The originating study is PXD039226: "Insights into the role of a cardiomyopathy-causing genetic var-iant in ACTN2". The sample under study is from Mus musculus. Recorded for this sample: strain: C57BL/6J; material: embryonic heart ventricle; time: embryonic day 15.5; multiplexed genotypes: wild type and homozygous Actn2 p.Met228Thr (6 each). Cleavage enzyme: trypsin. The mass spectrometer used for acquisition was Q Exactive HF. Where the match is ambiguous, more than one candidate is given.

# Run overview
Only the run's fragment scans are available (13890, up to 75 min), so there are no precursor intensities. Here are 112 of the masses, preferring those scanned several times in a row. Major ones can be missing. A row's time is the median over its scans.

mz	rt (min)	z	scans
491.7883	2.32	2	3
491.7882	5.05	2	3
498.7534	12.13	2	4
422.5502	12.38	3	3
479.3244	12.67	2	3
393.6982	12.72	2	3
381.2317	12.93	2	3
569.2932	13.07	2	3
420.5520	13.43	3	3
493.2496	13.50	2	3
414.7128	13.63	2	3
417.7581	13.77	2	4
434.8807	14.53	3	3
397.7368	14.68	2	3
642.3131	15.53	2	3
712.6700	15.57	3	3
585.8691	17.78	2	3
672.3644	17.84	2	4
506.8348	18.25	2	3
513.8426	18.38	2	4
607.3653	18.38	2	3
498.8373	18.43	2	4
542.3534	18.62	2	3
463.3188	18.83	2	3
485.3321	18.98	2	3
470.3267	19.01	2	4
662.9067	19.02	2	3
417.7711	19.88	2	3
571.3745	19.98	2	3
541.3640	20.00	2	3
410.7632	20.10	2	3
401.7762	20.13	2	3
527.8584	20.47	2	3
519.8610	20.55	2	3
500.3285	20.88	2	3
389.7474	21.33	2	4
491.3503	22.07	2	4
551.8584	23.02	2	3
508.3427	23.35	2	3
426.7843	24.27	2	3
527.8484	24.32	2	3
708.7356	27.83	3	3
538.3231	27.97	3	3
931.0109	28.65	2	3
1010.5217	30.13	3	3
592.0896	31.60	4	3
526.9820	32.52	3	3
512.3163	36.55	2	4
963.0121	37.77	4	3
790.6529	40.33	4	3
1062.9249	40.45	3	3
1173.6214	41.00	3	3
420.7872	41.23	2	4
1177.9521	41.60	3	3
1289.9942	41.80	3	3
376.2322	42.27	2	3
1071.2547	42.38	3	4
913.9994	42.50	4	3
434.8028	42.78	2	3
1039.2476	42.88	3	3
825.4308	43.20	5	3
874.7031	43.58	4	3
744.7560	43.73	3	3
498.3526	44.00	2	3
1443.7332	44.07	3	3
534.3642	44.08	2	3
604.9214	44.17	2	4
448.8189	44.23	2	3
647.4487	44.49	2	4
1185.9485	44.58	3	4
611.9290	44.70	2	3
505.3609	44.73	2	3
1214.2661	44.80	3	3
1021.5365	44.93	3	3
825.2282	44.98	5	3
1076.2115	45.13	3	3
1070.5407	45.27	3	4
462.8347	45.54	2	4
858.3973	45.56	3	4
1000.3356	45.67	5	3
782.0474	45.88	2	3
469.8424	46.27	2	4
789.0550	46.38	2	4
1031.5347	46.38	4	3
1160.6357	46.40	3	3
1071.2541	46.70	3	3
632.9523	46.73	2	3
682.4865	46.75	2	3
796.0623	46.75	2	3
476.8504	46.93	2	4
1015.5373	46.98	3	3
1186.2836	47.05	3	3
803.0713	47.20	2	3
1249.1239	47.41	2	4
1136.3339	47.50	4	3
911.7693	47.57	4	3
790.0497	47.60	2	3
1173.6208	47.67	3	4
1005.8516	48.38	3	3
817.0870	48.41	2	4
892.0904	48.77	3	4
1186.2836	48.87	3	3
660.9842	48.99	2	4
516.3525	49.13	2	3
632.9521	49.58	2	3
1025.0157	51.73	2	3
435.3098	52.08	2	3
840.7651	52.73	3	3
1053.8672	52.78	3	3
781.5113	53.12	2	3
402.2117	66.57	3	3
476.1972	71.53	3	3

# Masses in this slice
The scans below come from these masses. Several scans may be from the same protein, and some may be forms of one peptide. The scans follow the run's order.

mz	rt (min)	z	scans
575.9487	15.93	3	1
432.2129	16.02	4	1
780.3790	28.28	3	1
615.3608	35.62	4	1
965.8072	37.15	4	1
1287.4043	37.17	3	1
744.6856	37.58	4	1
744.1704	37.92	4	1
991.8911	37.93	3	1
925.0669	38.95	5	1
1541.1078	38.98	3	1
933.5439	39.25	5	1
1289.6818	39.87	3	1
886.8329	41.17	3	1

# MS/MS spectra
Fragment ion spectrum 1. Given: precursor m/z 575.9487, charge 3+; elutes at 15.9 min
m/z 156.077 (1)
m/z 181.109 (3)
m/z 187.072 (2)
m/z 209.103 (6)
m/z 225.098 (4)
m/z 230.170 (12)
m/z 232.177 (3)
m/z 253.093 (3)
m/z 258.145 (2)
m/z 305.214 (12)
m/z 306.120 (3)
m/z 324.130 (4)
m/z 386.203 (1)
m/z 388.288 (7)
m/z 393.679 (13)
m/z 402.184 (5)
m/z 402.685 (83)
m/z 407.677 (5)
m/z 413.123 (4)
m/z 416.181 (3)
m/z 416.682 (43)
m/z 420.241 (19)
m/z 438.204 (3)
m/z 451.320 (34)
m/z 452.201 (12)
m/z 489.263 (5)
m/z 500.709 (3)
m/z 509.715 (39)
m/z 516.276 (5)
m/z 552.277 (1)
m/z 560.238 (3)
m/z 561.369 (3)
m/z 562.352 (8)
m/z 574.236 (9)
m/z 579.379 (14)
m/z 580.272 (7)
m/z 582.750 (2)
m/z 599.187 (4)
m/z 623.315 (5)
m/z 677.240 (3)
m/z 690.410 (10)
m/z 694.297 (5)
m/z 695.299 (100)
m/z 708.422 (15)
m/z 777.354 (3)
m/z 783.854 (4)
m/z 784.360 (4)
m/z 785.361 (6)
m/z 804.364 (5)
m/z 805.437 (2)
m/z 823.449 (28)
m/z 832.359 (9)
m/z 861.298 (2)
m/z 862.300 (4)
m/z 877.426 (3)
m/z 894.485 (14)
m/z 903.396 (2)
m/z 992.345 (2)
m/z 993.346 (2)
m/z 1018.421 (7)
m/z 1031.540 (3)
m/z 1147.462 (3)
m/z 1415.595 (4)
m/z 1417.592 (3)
First choice: (tmtpro)-DC(cam)DHADEQK(tmtpro), 0.99
Source protein: CCHC-type zinc finger nucleic acid binding protein (Cnbp, P53996)
Labelled peaks:
451.320,y1
579.379,y2
708.422,y3
823.449,y4
894.485,y5
1031.540,y6
516.276,y6^2
420.241,b1
580.272,b2
695.299,b3
832.359,b4
416.682,b4^2
903.396,b5
452.201,b5^2
1018.421,b6
509.715,b6^2
1147.462,b7
574.236,b7^2
561.369,y2-H2O
562.352,y2-NH3
690.410,y3-H2O
805.437,y4-H2O
407.677,b4-H2O^2
500.709,b6-H2O^2
552.277,a2
804.364,a4
181.109,internal HA-CO
187.072,internal AD
209.103,internal HA
225.098,internal DH-CO
253.093,internal DH
324.130,internal DHA
413.123,internal C(cam)DH
305.214,cleaved tag

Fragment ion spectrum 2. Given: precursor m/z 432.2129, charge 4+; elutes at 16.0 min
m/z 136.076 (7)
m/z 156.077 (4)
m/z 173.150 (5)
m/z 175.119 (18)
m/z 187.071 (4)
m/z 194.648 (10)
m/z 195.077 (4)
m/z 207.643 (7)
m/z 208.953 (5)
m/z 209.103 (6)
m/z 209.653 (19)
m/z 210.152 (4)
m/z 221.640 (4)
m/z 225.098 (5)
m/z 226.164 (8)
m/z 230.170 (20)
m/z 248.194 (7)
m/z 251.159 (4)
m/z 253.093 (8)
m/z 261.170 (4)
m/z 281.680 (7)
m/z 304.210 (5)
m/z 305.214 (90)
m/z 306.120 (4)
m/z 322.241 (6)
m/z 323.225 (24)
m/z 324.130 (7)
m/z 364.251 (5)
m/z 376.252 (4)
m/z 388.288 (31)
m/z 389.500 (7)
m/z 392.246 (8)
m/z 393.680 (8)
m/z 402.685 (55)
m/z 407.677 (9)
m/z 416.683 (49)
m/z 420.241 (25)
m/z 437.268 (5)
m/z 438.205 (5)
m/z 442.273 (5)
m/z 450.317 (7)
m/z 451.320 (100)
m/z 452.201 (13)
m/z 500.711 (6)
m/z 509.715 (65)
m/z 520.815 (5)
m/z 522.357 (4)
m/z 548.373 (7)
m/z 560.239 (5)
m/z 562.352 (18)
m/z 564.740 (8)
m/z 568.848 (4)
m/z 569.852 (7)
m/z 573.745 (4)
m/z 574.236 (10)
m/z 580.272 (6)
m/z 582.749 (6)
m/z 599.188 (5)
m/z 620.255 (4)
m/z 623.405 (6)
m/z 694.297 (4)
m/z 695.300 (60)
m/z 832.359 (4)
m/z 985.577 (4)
The same neutral mass as scan 1, in a different charge state and at about the same time. Shared peaks include scan 1's b2, b3, b4, b4^2, b5^2, b6^2, b7^2 and y1.
First choice: (tmtpro)-DC(cam)DHADEQK(tmtpro), 0.99
Source protein: CCHC-type zinc finger nucleic acid binding protein (Cnbp, P53996)
Labelled peaks:
451.320,y1
226.164,y1^2
420.241,b1
580.272,b2
695.300,b3
832.359,b4
416.683,b4^2
452.201,b5^2
509.715,b6^2
574.236,b7^2
562.352,y2-NH3
281.680,y2-NH3^2
407.677,b4-H2O^2
500.711,b6-H2O^2
392.246,a1
187.071,internal AD
209.103,internal HA
225.098,internal DH-CO
253.093,internal DH
324.130,internal DHA
305.214,cleaved tag

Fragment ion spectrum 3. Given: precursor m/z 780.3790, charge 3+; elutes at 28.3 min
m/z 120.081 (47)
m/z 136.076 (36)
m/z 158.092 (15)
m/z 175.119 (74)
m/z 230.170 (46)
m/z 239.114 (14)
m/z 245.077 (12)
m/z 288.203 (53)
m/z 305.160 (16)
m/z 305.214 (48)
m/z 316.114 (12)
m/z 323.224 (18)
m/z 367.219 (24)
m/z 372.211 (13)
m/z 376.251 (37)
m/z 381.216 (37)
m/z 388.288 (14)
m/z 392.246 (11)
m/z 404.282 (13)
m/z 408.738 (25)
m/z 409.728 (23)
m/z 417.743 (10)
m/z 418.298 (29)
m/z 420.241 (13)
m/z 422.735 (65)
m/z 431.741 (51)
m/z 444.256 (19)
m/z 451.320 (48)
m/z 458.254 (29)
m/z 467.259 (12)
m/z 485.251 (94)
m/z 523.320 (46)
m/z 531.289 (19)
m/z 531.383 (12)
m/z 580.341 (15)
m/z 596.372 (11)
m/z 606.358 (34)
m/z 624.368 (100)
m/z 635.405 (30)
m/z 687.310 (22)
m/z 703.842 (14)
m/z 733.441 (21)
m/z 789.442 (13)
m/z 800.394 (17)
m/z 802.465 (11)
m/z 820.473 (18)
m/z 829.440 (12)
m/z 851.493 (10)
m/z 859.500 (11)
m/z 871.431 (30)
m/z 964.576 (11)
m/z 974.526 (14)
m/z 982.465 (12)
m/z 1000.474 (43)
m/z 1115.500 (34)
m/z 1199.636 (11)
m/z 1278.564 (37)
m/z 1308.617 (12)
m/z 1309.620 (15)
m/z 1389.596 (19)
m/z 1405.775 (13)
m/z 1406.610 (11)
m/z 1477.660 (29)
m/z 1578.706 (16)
First choice: (tmtpro)-AFTHTAQYDEAISDYFR, 0.99
Source protein: Bifunctional purine biosynthesis protein ATIC (Atic, Q9CWJ9)
Labelled peaks:
175.119,y1
485.251,y3
687.310,y5
800.394,y6
871.431,y7
1000.474,y8
1115.500,y9
1278.564,y10
1406.610,y11
1477.660,y12
1578.706,y13
376.251,b1
523.320,b2
624.368,b3
381.216,b4^2
431.741,b5^2
467.259,b6^2
531.289,b7^2
158.092,y1-NH3
305.160,y2-NH3
982.465,y8-H2O
1389.596,y11-NH3
606.358,b3-H2O
372.211,b4-H2O^2
422.735,b5-H2O^2
458.254,b6-H2O^2
596.372,a3
239.114,internal TH
245.077,internal DE
316.114,internal DEA
120.081,Imm-F
136.076,Imm-Y
305.214,cleaved tag

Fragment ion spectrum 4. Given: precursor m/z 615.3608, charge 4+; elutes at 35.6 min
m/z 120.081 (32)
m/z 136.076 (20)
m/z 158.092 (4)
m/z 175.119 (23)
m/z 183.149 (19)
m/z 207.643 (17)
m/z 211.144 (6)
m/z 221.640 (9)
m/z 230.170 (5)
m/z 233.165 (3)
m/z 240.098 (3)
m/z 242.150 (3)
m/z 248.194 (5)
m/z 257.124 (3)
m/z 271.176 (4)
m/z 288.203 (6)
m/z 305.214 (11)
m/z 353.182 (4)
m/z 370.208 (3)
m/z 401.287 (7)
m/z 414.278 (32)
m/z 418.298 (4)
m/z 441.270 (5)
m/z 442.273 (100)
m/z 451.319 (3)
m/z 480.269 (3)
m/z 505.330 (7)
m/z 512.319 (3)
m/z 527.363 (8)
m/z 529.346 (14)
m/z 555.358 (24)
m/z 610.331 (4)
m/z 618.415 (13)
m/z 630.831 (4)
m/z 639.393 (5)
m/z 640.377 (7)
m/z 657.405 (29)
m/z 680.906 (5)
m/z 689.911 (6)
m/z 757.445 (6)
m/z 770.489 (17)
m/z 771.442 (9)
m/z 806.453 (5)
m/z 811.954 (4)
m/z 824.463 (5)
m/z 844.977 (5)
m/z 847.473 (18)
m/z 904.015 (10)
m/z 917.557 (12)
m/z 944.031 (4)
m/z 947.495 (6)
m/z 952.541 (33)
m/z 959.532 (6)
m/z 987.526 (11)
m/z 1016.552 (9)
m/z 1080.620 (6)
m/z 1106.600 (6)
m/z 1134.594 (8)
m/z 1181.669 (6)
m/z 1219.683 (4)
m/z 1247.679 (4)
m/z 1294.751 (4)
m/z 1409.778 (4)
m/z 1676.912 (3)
First choice: (tmtpro)-HIPIAGRDITYFIQQLLR, 0.99
Source protein: Actin-related protein 3 (Actr3, Q99JY9) (or a close relative)
Labelled peaks:
175.119,y1
288.203,y2
401.287,y3
529.346,y4
657.405,y5
770.489,y6
917.557,y7
1080.620,y8
1181.669,y9
1294.751,y10
1409.778,y11
811.954,y13^2
847.473,y14^2
904.015,y15^2
952.541,y16^2
442.273,b1
221.640,b1^2
555.358,b2
639.393,b9^2
689.911,b10^2
771.442,b11^2
844.977,b12^2
158.092,y1-NH3
271.176,y2-NH3
512.319,y4-NH3
640.377,y5-NH3
1676.912,y14-NH3
944.031,y16-NH3^2
680.906,b10-H2O^2
414.278,a1
527.363,a2
183.149,internal IP-CO
211.144,internal IP
242.150,internal IQ
257.124,internal QQ
370.208,internal IQQ
610.331,internal PIAGRD
120.081,Imm-F
136.076,Imm-Y
305.214,cleaved tag

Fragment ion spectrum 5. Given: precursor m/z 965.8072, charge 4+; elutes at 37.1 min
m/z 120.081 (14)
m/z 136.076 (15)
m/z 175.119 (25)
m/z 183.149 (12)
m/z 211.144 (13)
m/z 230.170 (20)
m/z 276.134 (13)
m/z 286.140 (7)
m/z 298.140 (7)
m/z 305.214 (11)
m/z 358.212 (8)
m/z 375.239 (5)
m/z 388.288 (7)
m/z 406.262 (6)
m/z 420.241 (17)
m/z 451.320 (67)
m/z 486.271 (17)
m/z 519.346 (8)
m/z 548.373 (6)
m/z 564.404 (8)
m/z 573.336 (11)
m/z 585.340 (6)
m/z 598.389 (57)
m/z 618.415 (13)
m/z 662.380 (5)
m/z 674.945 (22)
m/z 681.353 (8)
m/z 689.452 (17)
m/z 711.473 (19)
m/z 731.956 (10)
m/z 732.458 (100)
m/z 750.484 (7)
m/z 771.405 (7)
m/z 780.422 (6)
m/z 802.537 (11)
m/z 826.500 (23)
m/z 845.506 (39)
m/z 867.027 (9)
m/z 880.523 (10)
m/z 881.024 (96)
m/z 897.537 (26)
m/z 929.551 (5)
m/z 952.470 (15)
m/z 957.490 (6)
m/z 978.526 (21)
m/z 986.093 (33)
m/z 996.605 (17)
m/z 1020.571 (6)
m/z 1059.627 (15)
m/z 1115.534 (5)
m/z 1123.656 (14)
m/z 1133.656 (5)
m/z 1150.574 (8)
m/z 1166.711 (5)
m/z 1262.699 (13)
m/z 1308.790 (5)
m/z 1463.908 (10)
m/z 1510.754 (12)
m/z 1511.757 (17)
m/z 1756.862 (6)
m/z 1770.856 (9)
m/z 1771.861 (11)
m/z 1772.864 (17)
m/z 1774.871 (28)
First choice: (tmtpro)-TIVAINK(tmtpro)DPEAPIFQVADYGIVADLFK(tmtpro), 0.99
Source protein: Electron transfer flavoprotein subunit alpha, mitochondrial (Etfa, Q99LC5)
Labelled peaks:
451.320,y1
598.389,y2
711.473,y3
826.500,y4
897.537,y5
996.605,y6
1166.711,y8
406.262,b1
519.346,b2
618.415,b3
689.452,b4
802.537,b5
674.945,b7^2
1463.908,b8
732.458,b8^2
845.506,b10^2
881.024,b11^2
929.551,b12^2
986.093,b13^2
1059.627,b14^2
1123.656,b15^2
183.149,internal PI-CO
211.144,internal PI
276.134,internal FQ
286.140,internal VAD
298.140,internal PEA
358.212,internal PIF
486.271,internal PIFQ
585.340,internal PIFQV
662.380,internal NK(tmtpro)D
120.081,Imm-F
136.076,Imm-Y
305.214,cleaved tag

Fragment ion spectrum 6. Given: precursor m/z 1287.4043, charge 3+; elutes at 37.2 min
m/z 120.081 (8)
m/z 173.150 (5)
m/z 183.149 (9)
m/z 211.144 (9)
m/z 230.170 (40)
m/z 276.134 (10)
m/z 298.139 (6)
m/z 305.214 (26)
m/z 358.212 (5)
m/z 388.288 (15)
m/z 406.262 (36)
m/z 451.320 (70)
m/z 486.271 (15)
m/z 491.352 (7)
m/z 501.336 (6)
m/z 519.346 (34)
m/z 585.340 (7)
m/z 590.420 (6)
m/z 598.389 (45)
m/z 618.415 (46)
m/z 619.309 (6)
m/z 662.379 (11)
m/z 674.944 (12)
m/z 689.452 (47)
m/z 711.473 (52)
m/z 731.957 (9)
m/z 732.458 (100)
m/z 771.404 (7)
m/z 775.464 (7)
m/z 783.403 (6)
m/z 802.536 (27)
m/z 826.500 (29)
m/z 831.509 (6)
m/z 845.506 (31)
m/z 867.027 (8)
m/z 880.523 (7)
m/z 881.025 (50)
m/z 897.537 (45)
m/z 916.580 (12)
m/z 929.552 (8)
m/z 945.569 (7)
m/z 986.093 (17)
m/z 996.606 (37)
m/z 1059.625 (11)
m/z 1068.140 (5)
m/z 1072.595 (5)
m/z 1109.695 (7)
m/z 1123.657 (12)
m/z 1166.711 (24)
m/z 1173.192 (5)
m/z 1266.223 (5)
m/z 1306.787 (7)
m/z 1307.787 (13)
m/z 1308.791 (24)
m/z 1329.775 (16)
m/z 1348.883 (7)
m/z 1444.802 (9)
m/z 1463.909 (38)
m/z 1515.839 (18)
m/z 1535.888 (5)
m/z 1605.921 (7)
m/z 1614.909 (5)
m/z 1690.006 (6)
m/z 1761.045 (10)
Same neutral mass as scan 5, at another charge and at about the same time. The peaks in common include scan 5's b15^2, y1, y2, y3, y4, y5, y6 and y8.
First choice: (tmtpro)-TIVAINK(tmtpro)DPEAPIFQVADYGIVADLFK(tmtpro), 0.99
Source protein: Electron transfer flavoprotein subunit alpha, mitochondrial (Etfa, Q99LC5)
Labelled peaks:
451.320,y1
598.389,y2
711.473,y3
826.500,y4
897.537,y5
996.606,y6
1109.695,y7
1166.711,y8
1329.775,y9
1444.802,y10
1515.839,y11
1614.909,y12
406.262,b1
519.346,b2
618.415,b3
689.452,b4
802.536,b5
916.580,b6
1348.883,b7
674.944,b7^2
1463.909,b8
732.458,b8^2
1690.006,b10
845.506,b10^2
1761.045,b11
881.025,b11^2
929.552,b12^2
986.093,b13^2
1059.625,b14^2
1123.657,b15^2
1173.192,b16^2
1266.223,b18^2
501.336,b2-H2O
491.352,a2
590.420,a3
183.149,internal PI-CO
211.144,internal PI
276.134,internal FQ
298.139,internal PEA
358.212,internal PIF
486.271,internal PIFQ
585.340,internal PIFQV
662.379,internal NK(tmtpro)D
775.464,internal INK(tmtpro)D
120.081,Imm-F
305.214,cleaved tag

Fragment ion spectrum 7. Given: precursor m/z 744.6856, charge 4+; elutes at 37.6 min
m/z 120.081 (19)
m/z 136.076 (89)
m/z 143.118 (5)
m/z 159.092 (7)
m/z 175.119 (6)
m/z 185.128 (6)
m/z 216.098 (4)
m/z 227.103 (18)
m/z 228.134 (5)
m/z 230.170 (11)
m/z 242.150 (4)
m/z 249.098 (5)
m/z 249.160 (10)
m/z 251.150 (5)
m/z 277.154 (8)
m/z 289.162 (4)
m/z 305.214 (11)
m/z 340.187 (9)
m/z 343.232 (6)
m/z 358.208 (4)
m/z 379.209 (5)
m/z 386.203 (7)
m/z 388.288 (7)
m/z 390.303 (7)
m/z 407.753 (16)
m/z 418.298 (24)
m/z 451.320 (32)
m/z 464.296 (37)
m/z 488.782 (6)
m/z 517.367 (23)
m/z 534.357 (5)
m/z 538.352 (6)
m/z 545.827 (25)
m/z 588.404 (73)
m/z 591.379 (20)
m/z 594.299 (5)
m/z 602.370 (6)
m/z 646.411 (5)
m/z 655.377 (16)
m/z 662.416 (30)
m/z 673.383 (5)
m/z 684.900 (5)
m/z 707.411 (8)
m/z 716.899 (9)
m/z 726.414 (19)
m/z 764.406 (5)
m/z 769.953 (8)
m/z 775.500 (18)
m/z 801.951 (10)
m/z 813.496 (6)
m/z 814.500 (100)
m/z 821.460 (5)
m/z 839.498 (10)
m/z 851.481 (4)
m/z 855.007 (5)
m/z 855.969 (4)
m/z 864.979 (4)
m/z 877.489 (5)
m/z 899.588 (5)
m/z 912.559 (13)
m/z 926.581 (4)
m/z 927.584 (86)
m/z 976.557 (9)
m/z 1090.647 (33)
First choice: (tmtpro)-IVAPELYIAVGISGAIQHLAGM(ox)K(tmtpro), 0.99
Source protein: Electron transfer flavoprotein subunit alpha, mitochondrial (Etfa, Q99LC5)
Labelled peaks:
451.320,y1
655.377,y3
726.414,y4
839.498,y5
976.557,y6
488.782,y6^2
673.383,y10^2
716.899,y11^2
801.951,y13^2
851.481,y14^2
418.298,b1
517.367,b2
588.404,b3
814.500,b5
927.584,b6
1090.647,b7
534.357,y2-CH4SO
591.379,y3-CH4SO
662.416,y4-CH4SO
775.500,y5-CH4SO
912.559,y6-CH4SO
684.900,y11-CH4SO^2
769.953,y13-CH4SO^2
390.303,a1
899.588,a6
185.128,internal IA
216.098,internal SGA
227.103,internal PE
228.134,internal AVG
242.150,internal IQ
249.160,internal LY-CO
251.150,internal HL
277.154,internal LY
340.187,internal PEL
379.209,internal IQH
136.076,Imm-Y
305.214,cleaved tag

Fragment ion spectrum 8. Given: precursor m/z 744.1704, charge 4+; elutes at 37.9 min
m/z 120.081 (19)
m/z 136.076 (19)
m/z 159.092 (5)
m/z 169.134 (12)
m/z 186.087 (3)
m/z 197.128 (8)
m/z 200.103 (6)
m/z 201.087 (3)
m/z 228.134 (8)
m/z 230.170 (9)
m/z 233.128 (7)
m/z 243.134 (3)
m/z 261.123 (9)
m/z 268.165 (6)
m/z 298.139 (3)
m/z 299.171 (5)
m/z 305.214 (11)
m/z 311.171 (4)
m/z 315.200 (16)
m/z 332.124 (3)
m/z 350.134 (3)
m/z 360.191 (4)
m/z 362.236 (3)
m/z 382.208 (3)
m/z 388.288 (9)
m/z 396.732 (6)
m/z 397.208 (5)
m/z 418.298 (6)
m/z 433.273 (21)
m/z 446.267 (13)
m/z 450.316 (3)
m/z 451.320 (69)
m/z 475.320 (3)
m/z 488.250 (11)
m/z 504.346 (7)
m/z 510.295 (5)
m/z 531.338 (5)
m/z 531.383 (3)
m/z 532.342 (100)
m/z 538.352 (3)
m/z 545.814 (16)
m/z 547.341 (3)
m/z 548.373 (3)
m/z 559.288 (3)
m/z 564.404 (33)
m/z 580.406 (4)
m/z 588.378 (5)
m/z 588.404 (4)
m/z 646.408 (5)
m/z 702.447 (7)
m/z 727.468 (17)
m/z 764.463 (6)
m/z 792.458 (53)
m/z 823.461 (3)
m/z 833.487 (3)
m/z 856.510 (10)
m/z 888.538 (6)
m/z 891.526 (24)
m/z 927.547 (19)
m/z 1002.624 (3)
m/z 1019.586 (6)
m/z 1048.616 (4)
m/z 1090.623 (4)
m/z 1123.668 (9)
First choice: (tmtpro)-GAVPYVQAFDSLLANPVAEYLK(tmtpro), 0.99
Source protein: Adenylyl cyclase-associated protein 1 (Cap1, P40124)
Labelled peaks:
451.320,y1
564.404,y2
727.468,y3
856.510,y4
927.547,y5
1123.668,y7
362.236,b1
433.273,b2
532.342,b3
792.458,b5
891.526,b6
1019.586,b7
1090.623,b8
504.346,a3
764.463,a5
169.134,internal VP-CO
186.087,internal AN
197.128,internal VP
200.103,internal QA
201.087,internal AE
228.134,internal VQ
233.128,internal PY-CO
261.123,internal PY
268.165,internal AVP
299.171,internal VQA
311.171,internal NPV
332.124,internal FDS-H2O
350.134,internal FDS
360.191,internal VPY
382.208,internal ANPV
397.208,internal PVAE
488.250,internal PYVQ
559.288,internal PYVQA
120.081,Imm-F
136.076,Imm-Y
305.214,cleaved tag

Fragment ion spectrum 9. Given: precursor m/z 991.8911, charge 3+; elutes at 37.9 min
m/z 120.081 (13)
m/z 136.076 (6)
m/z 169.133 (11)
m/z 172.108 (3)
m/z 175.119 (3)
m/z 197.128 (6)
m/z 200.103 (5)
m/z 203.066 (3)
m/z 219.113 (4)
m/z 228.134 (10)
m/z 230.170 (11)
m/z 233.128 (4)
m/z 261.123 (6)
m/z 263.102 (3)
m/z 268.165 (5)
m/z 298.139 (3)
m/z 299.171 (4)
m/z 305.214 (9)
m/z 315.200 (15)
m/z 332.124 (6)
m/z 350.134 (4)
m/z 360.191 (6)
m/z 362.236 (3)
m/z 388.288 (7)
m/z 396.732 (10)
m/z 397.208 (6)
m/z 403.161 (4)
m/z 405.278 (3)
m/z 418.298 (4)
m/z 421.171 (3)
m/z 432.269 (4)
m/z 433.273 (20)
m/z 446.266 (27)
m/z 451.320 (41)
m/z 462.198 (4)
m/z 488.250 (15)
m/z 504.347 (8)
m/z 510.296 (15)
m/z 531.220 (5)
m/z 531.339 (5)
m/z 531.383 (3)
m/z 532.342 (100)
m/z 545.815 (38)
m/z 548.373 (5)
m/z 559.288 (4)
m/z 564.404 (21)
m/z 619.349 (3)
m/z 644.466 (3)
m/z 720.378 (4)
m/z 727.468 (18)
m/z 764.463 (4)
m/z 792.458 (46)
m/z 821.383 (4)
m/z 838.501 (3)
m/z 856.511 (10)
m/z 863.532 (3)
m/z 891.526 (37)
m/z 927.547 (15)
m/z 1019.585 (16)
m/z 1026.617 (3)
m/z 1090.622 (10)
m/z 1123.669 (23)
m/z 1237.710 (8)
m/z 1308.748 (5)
The same neutral mass as scan 8, at another charge and at about the same time. The peaks in common include that scan's b7, b8, y1, y2, y3, y4, y5 and y7.
First choice: (tmtpro)-GAVPYVQAFDSLLANPVAEYLK(tmtpro), 0.99
Source protein: Adenylyl cyclase-associated protein 1 (Cap1, P40124)
Labelled peaks:
451.320,y1
564.404,y2
727.468,y3
856.511,y4
927.547,y5
1026.617,y6
1123.669,y7
1308.748,y9
362.236,b1
433.273,b2
532.342,b3
792.458,b5
891.526,b6
1019.585,b7
1090.622,b8
838.501,y4-H2O
405.278,a2
504.347,a3
764.463,a5
863.532,a6
169.133,internal VP-CO
172.108,internal QA-CO
197.128,internal VP
200.103,internal QA
203.066,internal DS
219.113,internal AF
228.134,internal VQ
233.128,internal PY-CO
261.123,internal PY
263.102,internal FD
268.165,internal AVP
299.171,internal VQA
332.124,internal FDS-H2O
350.134,internal FDS
360.191,internal VPY
397.208,internal PVAE
421.171,internal AFDS
462.198,internal QAFD
488.250,internal PYVQ
559.288,internal PYVQA
120.081,Imm-F
136.076,Imm-Y
305.214,cleaved tag

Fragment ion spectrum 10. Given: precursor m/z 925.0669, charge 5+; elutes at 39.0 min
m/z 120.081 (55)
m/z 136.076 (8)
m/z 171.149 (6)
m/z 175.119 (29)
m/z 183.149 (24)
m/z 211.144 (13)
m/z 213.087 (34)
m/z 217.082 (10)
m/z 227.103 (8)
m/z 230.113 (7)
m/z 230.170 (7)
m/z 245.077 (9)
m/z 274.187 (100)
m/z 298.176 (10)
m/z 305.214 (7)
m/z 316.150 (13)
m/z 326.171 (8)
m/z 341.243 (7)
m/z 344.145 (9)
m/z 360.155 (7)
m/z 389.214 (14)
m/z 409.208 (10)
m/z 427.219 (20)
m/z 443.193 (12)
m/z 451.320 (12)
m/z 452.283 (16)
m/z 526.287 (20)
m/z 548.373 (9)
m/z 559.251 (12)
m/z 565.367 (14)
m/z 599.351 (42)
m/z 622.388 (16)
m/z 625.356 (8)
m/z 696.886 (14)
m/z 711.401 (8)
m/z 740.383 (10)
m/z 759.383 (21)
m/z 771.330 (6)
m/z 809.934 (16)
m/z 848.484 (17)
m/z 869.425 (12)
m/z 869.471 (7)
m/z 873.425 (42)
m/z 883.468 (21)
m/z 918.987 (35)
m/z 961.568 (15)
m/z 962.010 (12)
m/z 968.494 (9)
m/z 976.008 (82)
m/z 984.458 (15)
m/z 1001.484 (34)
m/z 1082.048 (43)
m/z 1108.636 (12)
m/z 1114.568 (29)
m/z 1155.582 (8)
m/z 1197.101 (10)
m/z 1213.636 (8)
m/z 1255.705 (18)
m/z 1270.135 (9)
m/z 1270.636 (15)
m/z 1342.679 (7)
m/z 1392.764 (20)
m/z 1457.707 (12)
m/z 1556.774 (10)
First choice: (tmtpro)-FLGPEIFFHPEFANPDFTQPISEVVDEVIQNC(cam)PIDVR picked at isotope +1, 0.98
Source protein: Actin-related protein 3 (Actr3, Q99JY9)
Labelled peaks:
175.119,y1
274.187,y2
389.214,y3
599.351,y5
759.383,y6
873.425,y7
1001.484,y8
1114.568,y9
1213.636,y10
1342.679,y11
1457.707,y12
1556.774,y13
452.283,b1
565.367,b2
622.388,b3
848.484,b5
961.568,b6
1108.636,b7
1255.705,b8
1392.764,b9
696.886,b9^2
809.934,b11^2
883.468,b12^2
918.987,b13^2
976.008,b14^2
1082.048,b16^2
1155.582,b17^2
1270.135,b19^2
984.458,y8-NH3
1197.101,b18-H2O^2
183.149,internal PI-CO
211.144,internal PI
213.087,internal PD
217.082,internal SE
227.103,internal PE
230.113,internal TQ
245.077,internal DE
298.176,internal PIS
316.150,internal SEV
326.171,internal PID
344.145,internal VDE
360.155,internal PDF
427.219,internal PISE
526.287,internal PISEV
559.251,internal PEFAN
625.356,internal PISEVV
120.081,Imm-F
305.214,cleaved tag
1270.636,b19^2 isotope

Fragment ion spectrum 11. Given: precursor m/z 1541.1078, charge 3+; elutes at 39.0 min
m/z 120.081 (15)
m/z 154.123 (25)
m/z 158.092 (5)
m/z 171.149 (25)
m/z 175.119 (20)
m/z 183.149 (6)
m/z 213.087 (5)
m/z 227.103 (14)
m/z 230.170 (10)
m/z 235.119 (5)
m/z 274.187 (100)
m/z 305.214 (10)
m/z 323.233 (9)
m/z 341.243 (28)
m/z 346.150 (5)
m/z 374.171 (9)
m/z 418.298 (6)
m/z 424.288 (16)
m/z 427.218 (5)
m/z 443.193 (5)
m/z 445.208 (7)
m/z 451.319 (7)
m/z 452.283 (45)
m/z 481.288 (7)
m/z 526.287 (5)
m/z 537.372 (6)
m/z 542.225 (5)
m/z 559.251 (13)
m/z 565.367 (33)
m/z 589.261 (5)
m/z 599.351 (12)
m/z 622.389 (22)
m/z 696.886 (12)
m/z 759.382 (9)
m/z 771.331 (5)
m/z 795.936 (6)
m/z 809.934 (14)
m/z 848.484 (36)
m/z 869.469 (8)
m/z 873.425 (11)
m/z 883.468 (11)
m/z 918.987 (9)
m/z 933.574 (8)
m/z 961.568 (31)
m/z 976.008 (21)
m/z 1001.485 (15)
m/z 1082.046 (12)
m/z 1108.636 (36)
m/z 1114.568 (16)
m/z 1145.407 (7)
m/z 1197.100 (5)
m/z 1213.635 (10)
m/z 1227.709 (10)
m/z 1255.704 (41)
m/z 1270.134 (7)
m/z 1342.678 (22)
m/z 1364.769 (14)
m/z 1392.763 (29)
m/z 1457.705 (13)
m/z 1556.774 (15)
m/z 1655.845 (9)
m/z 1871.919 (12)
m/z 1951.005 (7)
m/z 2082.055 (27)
First choice: (tmtpro)-FLGPEIFFHPEFANPDFTQPISEVVDEVIQNC(cam)PIDVR picked at isotope +1, 0.99
Source protein: Actin-related protein 3 (Actr3, Q99JY9)
Labelled peaks:
175.119,y1
274.187,y2
599.351,y5
759.382,y6
873.425,y7
1001.485,y8
1114.568,y9
1213.635,y10
1342.678,y11
1457.705,y12
1556.774,y13
1655.845,y14
1871.919,y16
2082.055,y18
452.283,b1
565.367,b2
622.389,b3
848.484,b5
961.568,b6
1108.636,b7
1255.704,b8
1392.763,b9
696.886,b9^2
809.934,b11^2
883.468,b12^2
918.987,b13^2
1951.005,b14
976.008,b14^2
1082.046,b16^2
1270.134,b19^2
158.092,y1-NH3
1197.100,b18-H2O^2
424.288,a1
537.372,a2
933.574,a6
1227.709,a8
1364.769,a9
213.087,internal PD
227.103,internal PE
235.119,internal HP
374.171,internal PEF
427.218,internal PISE
445.208,internal PEFA
526.287,internal PISEV
559.251,internal PEFAN
589.261,internal PDFTQ
120.081,Imm-F
305.214,cleaved tag

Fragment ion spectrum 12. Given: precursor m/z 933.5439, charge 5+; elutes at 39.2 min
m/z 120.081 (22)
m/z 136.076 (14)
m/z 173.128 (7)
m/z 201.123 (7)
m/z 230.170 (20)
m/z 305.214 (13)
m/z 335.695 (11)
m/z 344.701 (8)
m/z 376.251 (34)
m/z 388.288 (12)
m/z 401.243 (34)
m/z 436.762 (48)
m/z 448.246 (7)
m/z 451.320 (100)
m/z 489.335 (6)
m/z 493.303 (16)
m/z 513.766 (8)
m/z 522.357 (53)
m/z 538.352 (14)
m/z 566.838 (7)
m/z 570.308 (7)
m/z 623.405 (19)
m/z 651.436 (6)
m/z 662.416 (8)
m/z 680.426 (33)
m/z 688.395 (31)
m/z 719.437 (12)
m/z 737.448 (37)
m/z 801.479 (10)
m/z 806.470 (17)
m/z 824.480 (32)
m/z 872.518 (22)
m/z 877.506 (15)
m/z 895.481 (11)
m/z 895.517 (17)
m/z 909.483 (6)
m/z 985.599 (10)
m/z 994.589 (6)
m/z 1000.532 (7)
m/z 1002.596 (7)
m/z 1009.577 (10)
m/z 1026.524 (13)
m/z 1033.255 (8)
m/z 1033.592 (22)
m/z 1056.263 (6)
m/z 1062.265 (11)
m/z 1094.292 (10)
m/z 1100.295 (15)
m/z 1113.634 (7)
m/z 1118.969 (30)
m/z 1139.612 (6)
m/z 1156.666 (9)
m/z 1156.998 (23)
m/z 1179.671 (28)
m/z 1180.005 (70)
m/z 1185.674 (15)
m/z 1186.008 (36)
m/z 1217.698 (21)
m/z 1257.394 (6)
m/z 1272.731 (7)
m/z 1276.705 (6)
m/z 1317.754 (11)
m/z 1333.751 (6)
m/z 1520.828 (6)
First choice: (tmtpro)-APSQLALFSVSDK(tmtpro)TGLVEFARSLASLGLSLVASGGTAK(tmtpro) picked at isotope +2, 0.99
Source protein: Bifunctional purine biosynthesis protein ATIC (Atic, Q9CWJ9)
Labelled peaks:
451.320,y1
522.357,y2
623.405,y3
680.426,y4
737.448,y5
824.480,y6
895.517,y7
994.589,y8
376.251,b1
688.395,b4
801.479,b5
872.518,b6
985.599,b7
1520.828,b12
1009.577,b23^3
1033.255,b24^3
1062.265,b25^3
1118.969,b27^3
1156.666,b28^3
1185.674,b29^3
662.416,y4-H2O
719.437,y5-H2O
806.470,y6-H2O
877.506,y7-H2O
1217.698,b18-H2O^2
173.128,internal SL-CO
201.123,internal SL
120.081,Imm-F
305.214,cleaved tag
1033.592,b24^3 isotope
1156.998,b28^3 isotope
1186.008,b29^3 isotope

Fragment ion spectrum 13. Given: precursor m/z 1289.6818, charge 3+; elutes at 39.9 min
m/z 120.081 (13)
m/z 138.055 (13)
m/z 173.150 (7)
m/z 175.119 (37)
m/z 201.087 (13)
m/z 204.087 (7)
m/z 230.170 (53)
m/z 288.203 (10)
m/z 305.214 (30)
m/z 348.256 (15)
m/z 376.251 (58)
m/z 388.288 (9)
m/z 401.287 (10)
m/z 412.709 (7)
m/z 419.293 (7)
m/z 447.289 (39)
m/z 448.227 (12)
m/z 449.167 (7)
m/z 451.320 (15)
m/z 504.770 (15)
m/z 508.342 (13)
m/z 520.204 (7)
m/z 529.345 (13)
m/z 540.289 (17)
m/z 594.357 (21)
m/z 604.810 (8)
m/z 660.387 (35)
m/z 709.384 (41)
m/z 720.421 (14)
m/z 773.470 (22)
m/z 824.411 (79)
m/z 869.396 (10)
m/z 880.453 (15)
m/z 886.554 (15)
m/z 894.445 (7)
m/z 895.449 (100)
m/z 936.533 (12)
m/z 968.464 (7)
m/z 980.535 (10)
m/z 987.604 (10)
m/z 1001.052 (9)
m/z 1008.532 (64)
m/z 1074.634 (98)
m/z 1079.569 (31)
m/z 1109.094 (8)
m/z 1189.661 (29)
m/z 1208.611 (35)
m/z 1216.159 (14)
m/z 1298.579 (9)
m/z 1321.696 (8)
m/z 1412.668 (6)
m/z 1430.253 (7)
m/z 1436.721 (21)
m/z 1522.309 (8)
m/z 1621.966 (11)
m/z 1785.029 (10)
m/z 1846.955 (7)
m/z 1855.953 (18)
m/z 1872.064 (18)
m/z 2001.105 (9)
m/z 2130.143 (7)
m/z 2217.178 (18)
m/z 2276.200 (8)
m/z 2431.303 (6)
First choice: (tmtpro)-AAFDDAIAELDTLSEESYK(tmtpro)DSTLIMQLLR, 0.99
Source protein: 14-3-3 protein epsilon (Ywhae, P62259)
Labelled peaks:
175.119,y1
288.203,y2
401.287,y3
529.345,y4
660.387,y5
773.470,y6
886.554,y7
987.604,y8
1074.634,y9
1189.661,y10
1621.966,y11
1785.029,y12
1872.064,y13
936.533,y13^2
2001.105,y14
1001.052,y14^2
2130.143,y15
2217.178,y16
1109.094,y16^2
2431.303,y18
1216.159,y18^2
1430.253,y22^2
1522.309,y24^2
376.251,b1
447.289,b2
594.357,b3
709.384,b4
824.411,b5
895.449,b6
1008.532,b7
1079.569,b8
1208.611,b9
1321.696,b10
1436.721,b11
1846.955,b28^2
348.256,a1
419.293,a2
980.535,a7
201.087,internal AE
449.167,internal AFDD
120.081,Imm-F
305.214,cleaved tag

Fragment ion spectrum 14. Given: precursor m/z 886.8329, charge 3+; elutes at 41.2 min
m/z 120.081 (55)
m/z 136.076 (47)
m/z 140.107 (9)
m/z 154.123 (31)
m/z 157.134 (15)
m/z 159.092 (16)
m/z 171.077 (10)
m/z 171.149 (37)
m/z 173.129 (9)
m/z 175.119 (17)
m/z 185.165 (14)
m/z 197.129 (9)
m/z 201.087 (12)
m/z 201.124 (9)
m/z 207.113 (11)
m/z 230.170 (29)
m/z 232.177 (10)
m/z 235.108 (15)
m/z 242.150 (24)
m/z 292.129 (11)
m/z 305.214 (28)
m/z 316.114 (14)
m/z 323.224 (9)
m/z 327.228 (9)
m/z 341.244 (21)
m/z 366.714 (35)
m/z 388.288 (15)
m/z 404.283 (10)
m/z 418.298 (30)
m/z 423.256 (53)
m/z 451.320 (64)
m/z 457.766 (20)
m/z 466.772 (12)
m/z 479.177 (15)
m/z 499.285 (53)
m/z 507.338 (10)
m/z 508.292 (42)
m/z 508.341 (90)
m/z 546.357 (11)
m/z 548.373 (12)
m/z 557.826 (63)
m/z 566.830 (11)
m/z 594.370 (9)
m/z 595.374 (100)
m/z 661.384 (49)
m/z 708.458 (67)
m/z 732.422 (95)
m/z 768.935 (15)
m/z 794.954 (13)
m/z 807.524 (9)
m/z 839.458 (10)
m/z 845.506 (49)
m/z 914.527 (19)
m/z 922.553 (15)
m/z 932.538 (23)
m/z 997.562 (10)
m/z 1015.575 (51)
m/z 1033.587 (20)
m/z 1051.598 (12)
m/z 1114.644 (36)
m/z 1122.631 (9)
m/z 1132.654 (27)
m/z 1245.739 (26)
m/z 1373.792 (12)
First choice: (tmtpro)-IQDALSTVLQYAEDVLSGK(tmtpro), 0.99
Source protein: Eukaryotic translation initiation factor 3 subunit F (Eif3f, Q9DCH4)
Labelled peaks:
451.320,y1
508.341,y2
595.374,y3
708.458,y4
807.524,y5
922.553,y6
1051.598,y7
1122.631,y8
418.298,b1
546.357,b2
661.384,b3
732.422,b4
845.506,b5
932.538,b6
1033.587,b7
1132.654,b8
1245.739,b9
1373.792,b10
914.527,b6-H2O
1015.575,b7-H2O
1114.644,b8-H2O
173.129,internal LS-CO
201.087,internal AE
201.124,internal LS
207.113,internal YA-CO
235.108,internal YA
242.150,internal LQ
292.129,internal QY
316.114,internal AED
479.177,internal YAED
136.076,Imm-Y
305.214,cleaved tag

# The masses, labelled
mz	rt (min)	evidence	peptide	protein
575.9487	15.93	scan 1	(tmtpro)-DC(cam)DHADEQK(tmtpro)	Cnbp
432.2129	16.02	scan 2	(tmtpro)-DC(cam)DHADEQK(tmtpro)	Cnbp
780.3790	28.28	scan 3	(tmtpro)-AFTHTAQYDEAISDYFR	Atic
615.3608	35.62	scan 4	(tmtpro)-HIPIAGRDITYFIQQLLR	Actr3 (or a close relative)
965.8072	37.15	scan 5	(tmtpro)-TIVAINK(tmtpro)DPEAPIFQVADYGIVADLFK(tmtpro)	Etfa
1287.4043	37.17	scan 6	(tmtpro)-TIVAINK(tmtpro)DPEAPIFQVADYGIVADLFK(tmtpro)	Etfa
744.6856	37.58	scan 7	(tmtpro)-IVAPELYIAVGISGAIQHLAGM(ox)K(tmtpro)	Etfa
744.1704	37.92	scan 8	(tmtpro)-GAVPYVQAFDSLLANPVAEYLK(tmtpro)	Cap1
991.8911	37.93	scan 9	(tmtpro)-GAVPYVQAFDSLLANPVAEYLK(tmtpro)	Cap1
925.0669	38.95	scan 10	(tmtpro)-FLGPEIFFHPEFANPDFTQPISEVVDEVIQNC(cam)PIDVR picked at isotope +1	Actr3
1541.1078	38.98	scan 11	(tmtpro)-FLGPEIFFHPEFANPDFTQPISEVVDEVIQNC(cam)PIDVR picked at isotope +1	Actr3
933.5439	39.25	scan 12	(tmtpro)-APSQLALFSVSDK(tmtpro)TGLVEFARSLASLGLSLVASGGTAK(tmtpro) picked at isotope +2	Atic
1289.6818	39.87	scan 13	(tmtpro)-AAFDDAIAELDTLSEESYK(tmtpro)DSTLIMQLLR	Ywhae
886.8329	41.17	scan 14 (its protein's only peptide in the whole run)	(tmtpro)-IQDALSTVLQYAEDVLSGK(tmtpro)	Eif3f (rests on one peptide)

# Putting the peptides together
- Scans 3 and 12: 2 peptides of Bifunctional purine biosynthesis protein ATIC (Atic, Q9CWJ9). These scans cover residues 2-39 and 178-194 of its 592 residues.
- Scans 4, 10 and 11: 2 peptides of Actin-related protein 3 (Actr3, Q99JY9). These scans cover residues 192-209 and 276-312 of its 418 residues. 1 of the peptides could also come from a close relative.
- Scans 5, 6 and 7: 2 peptides of Electron transfer flavoprotein subunit alpha, mitochondrial (Etfa, Q99LC5). These scans cover residues 269-291 and 295-321 of its 333 residues.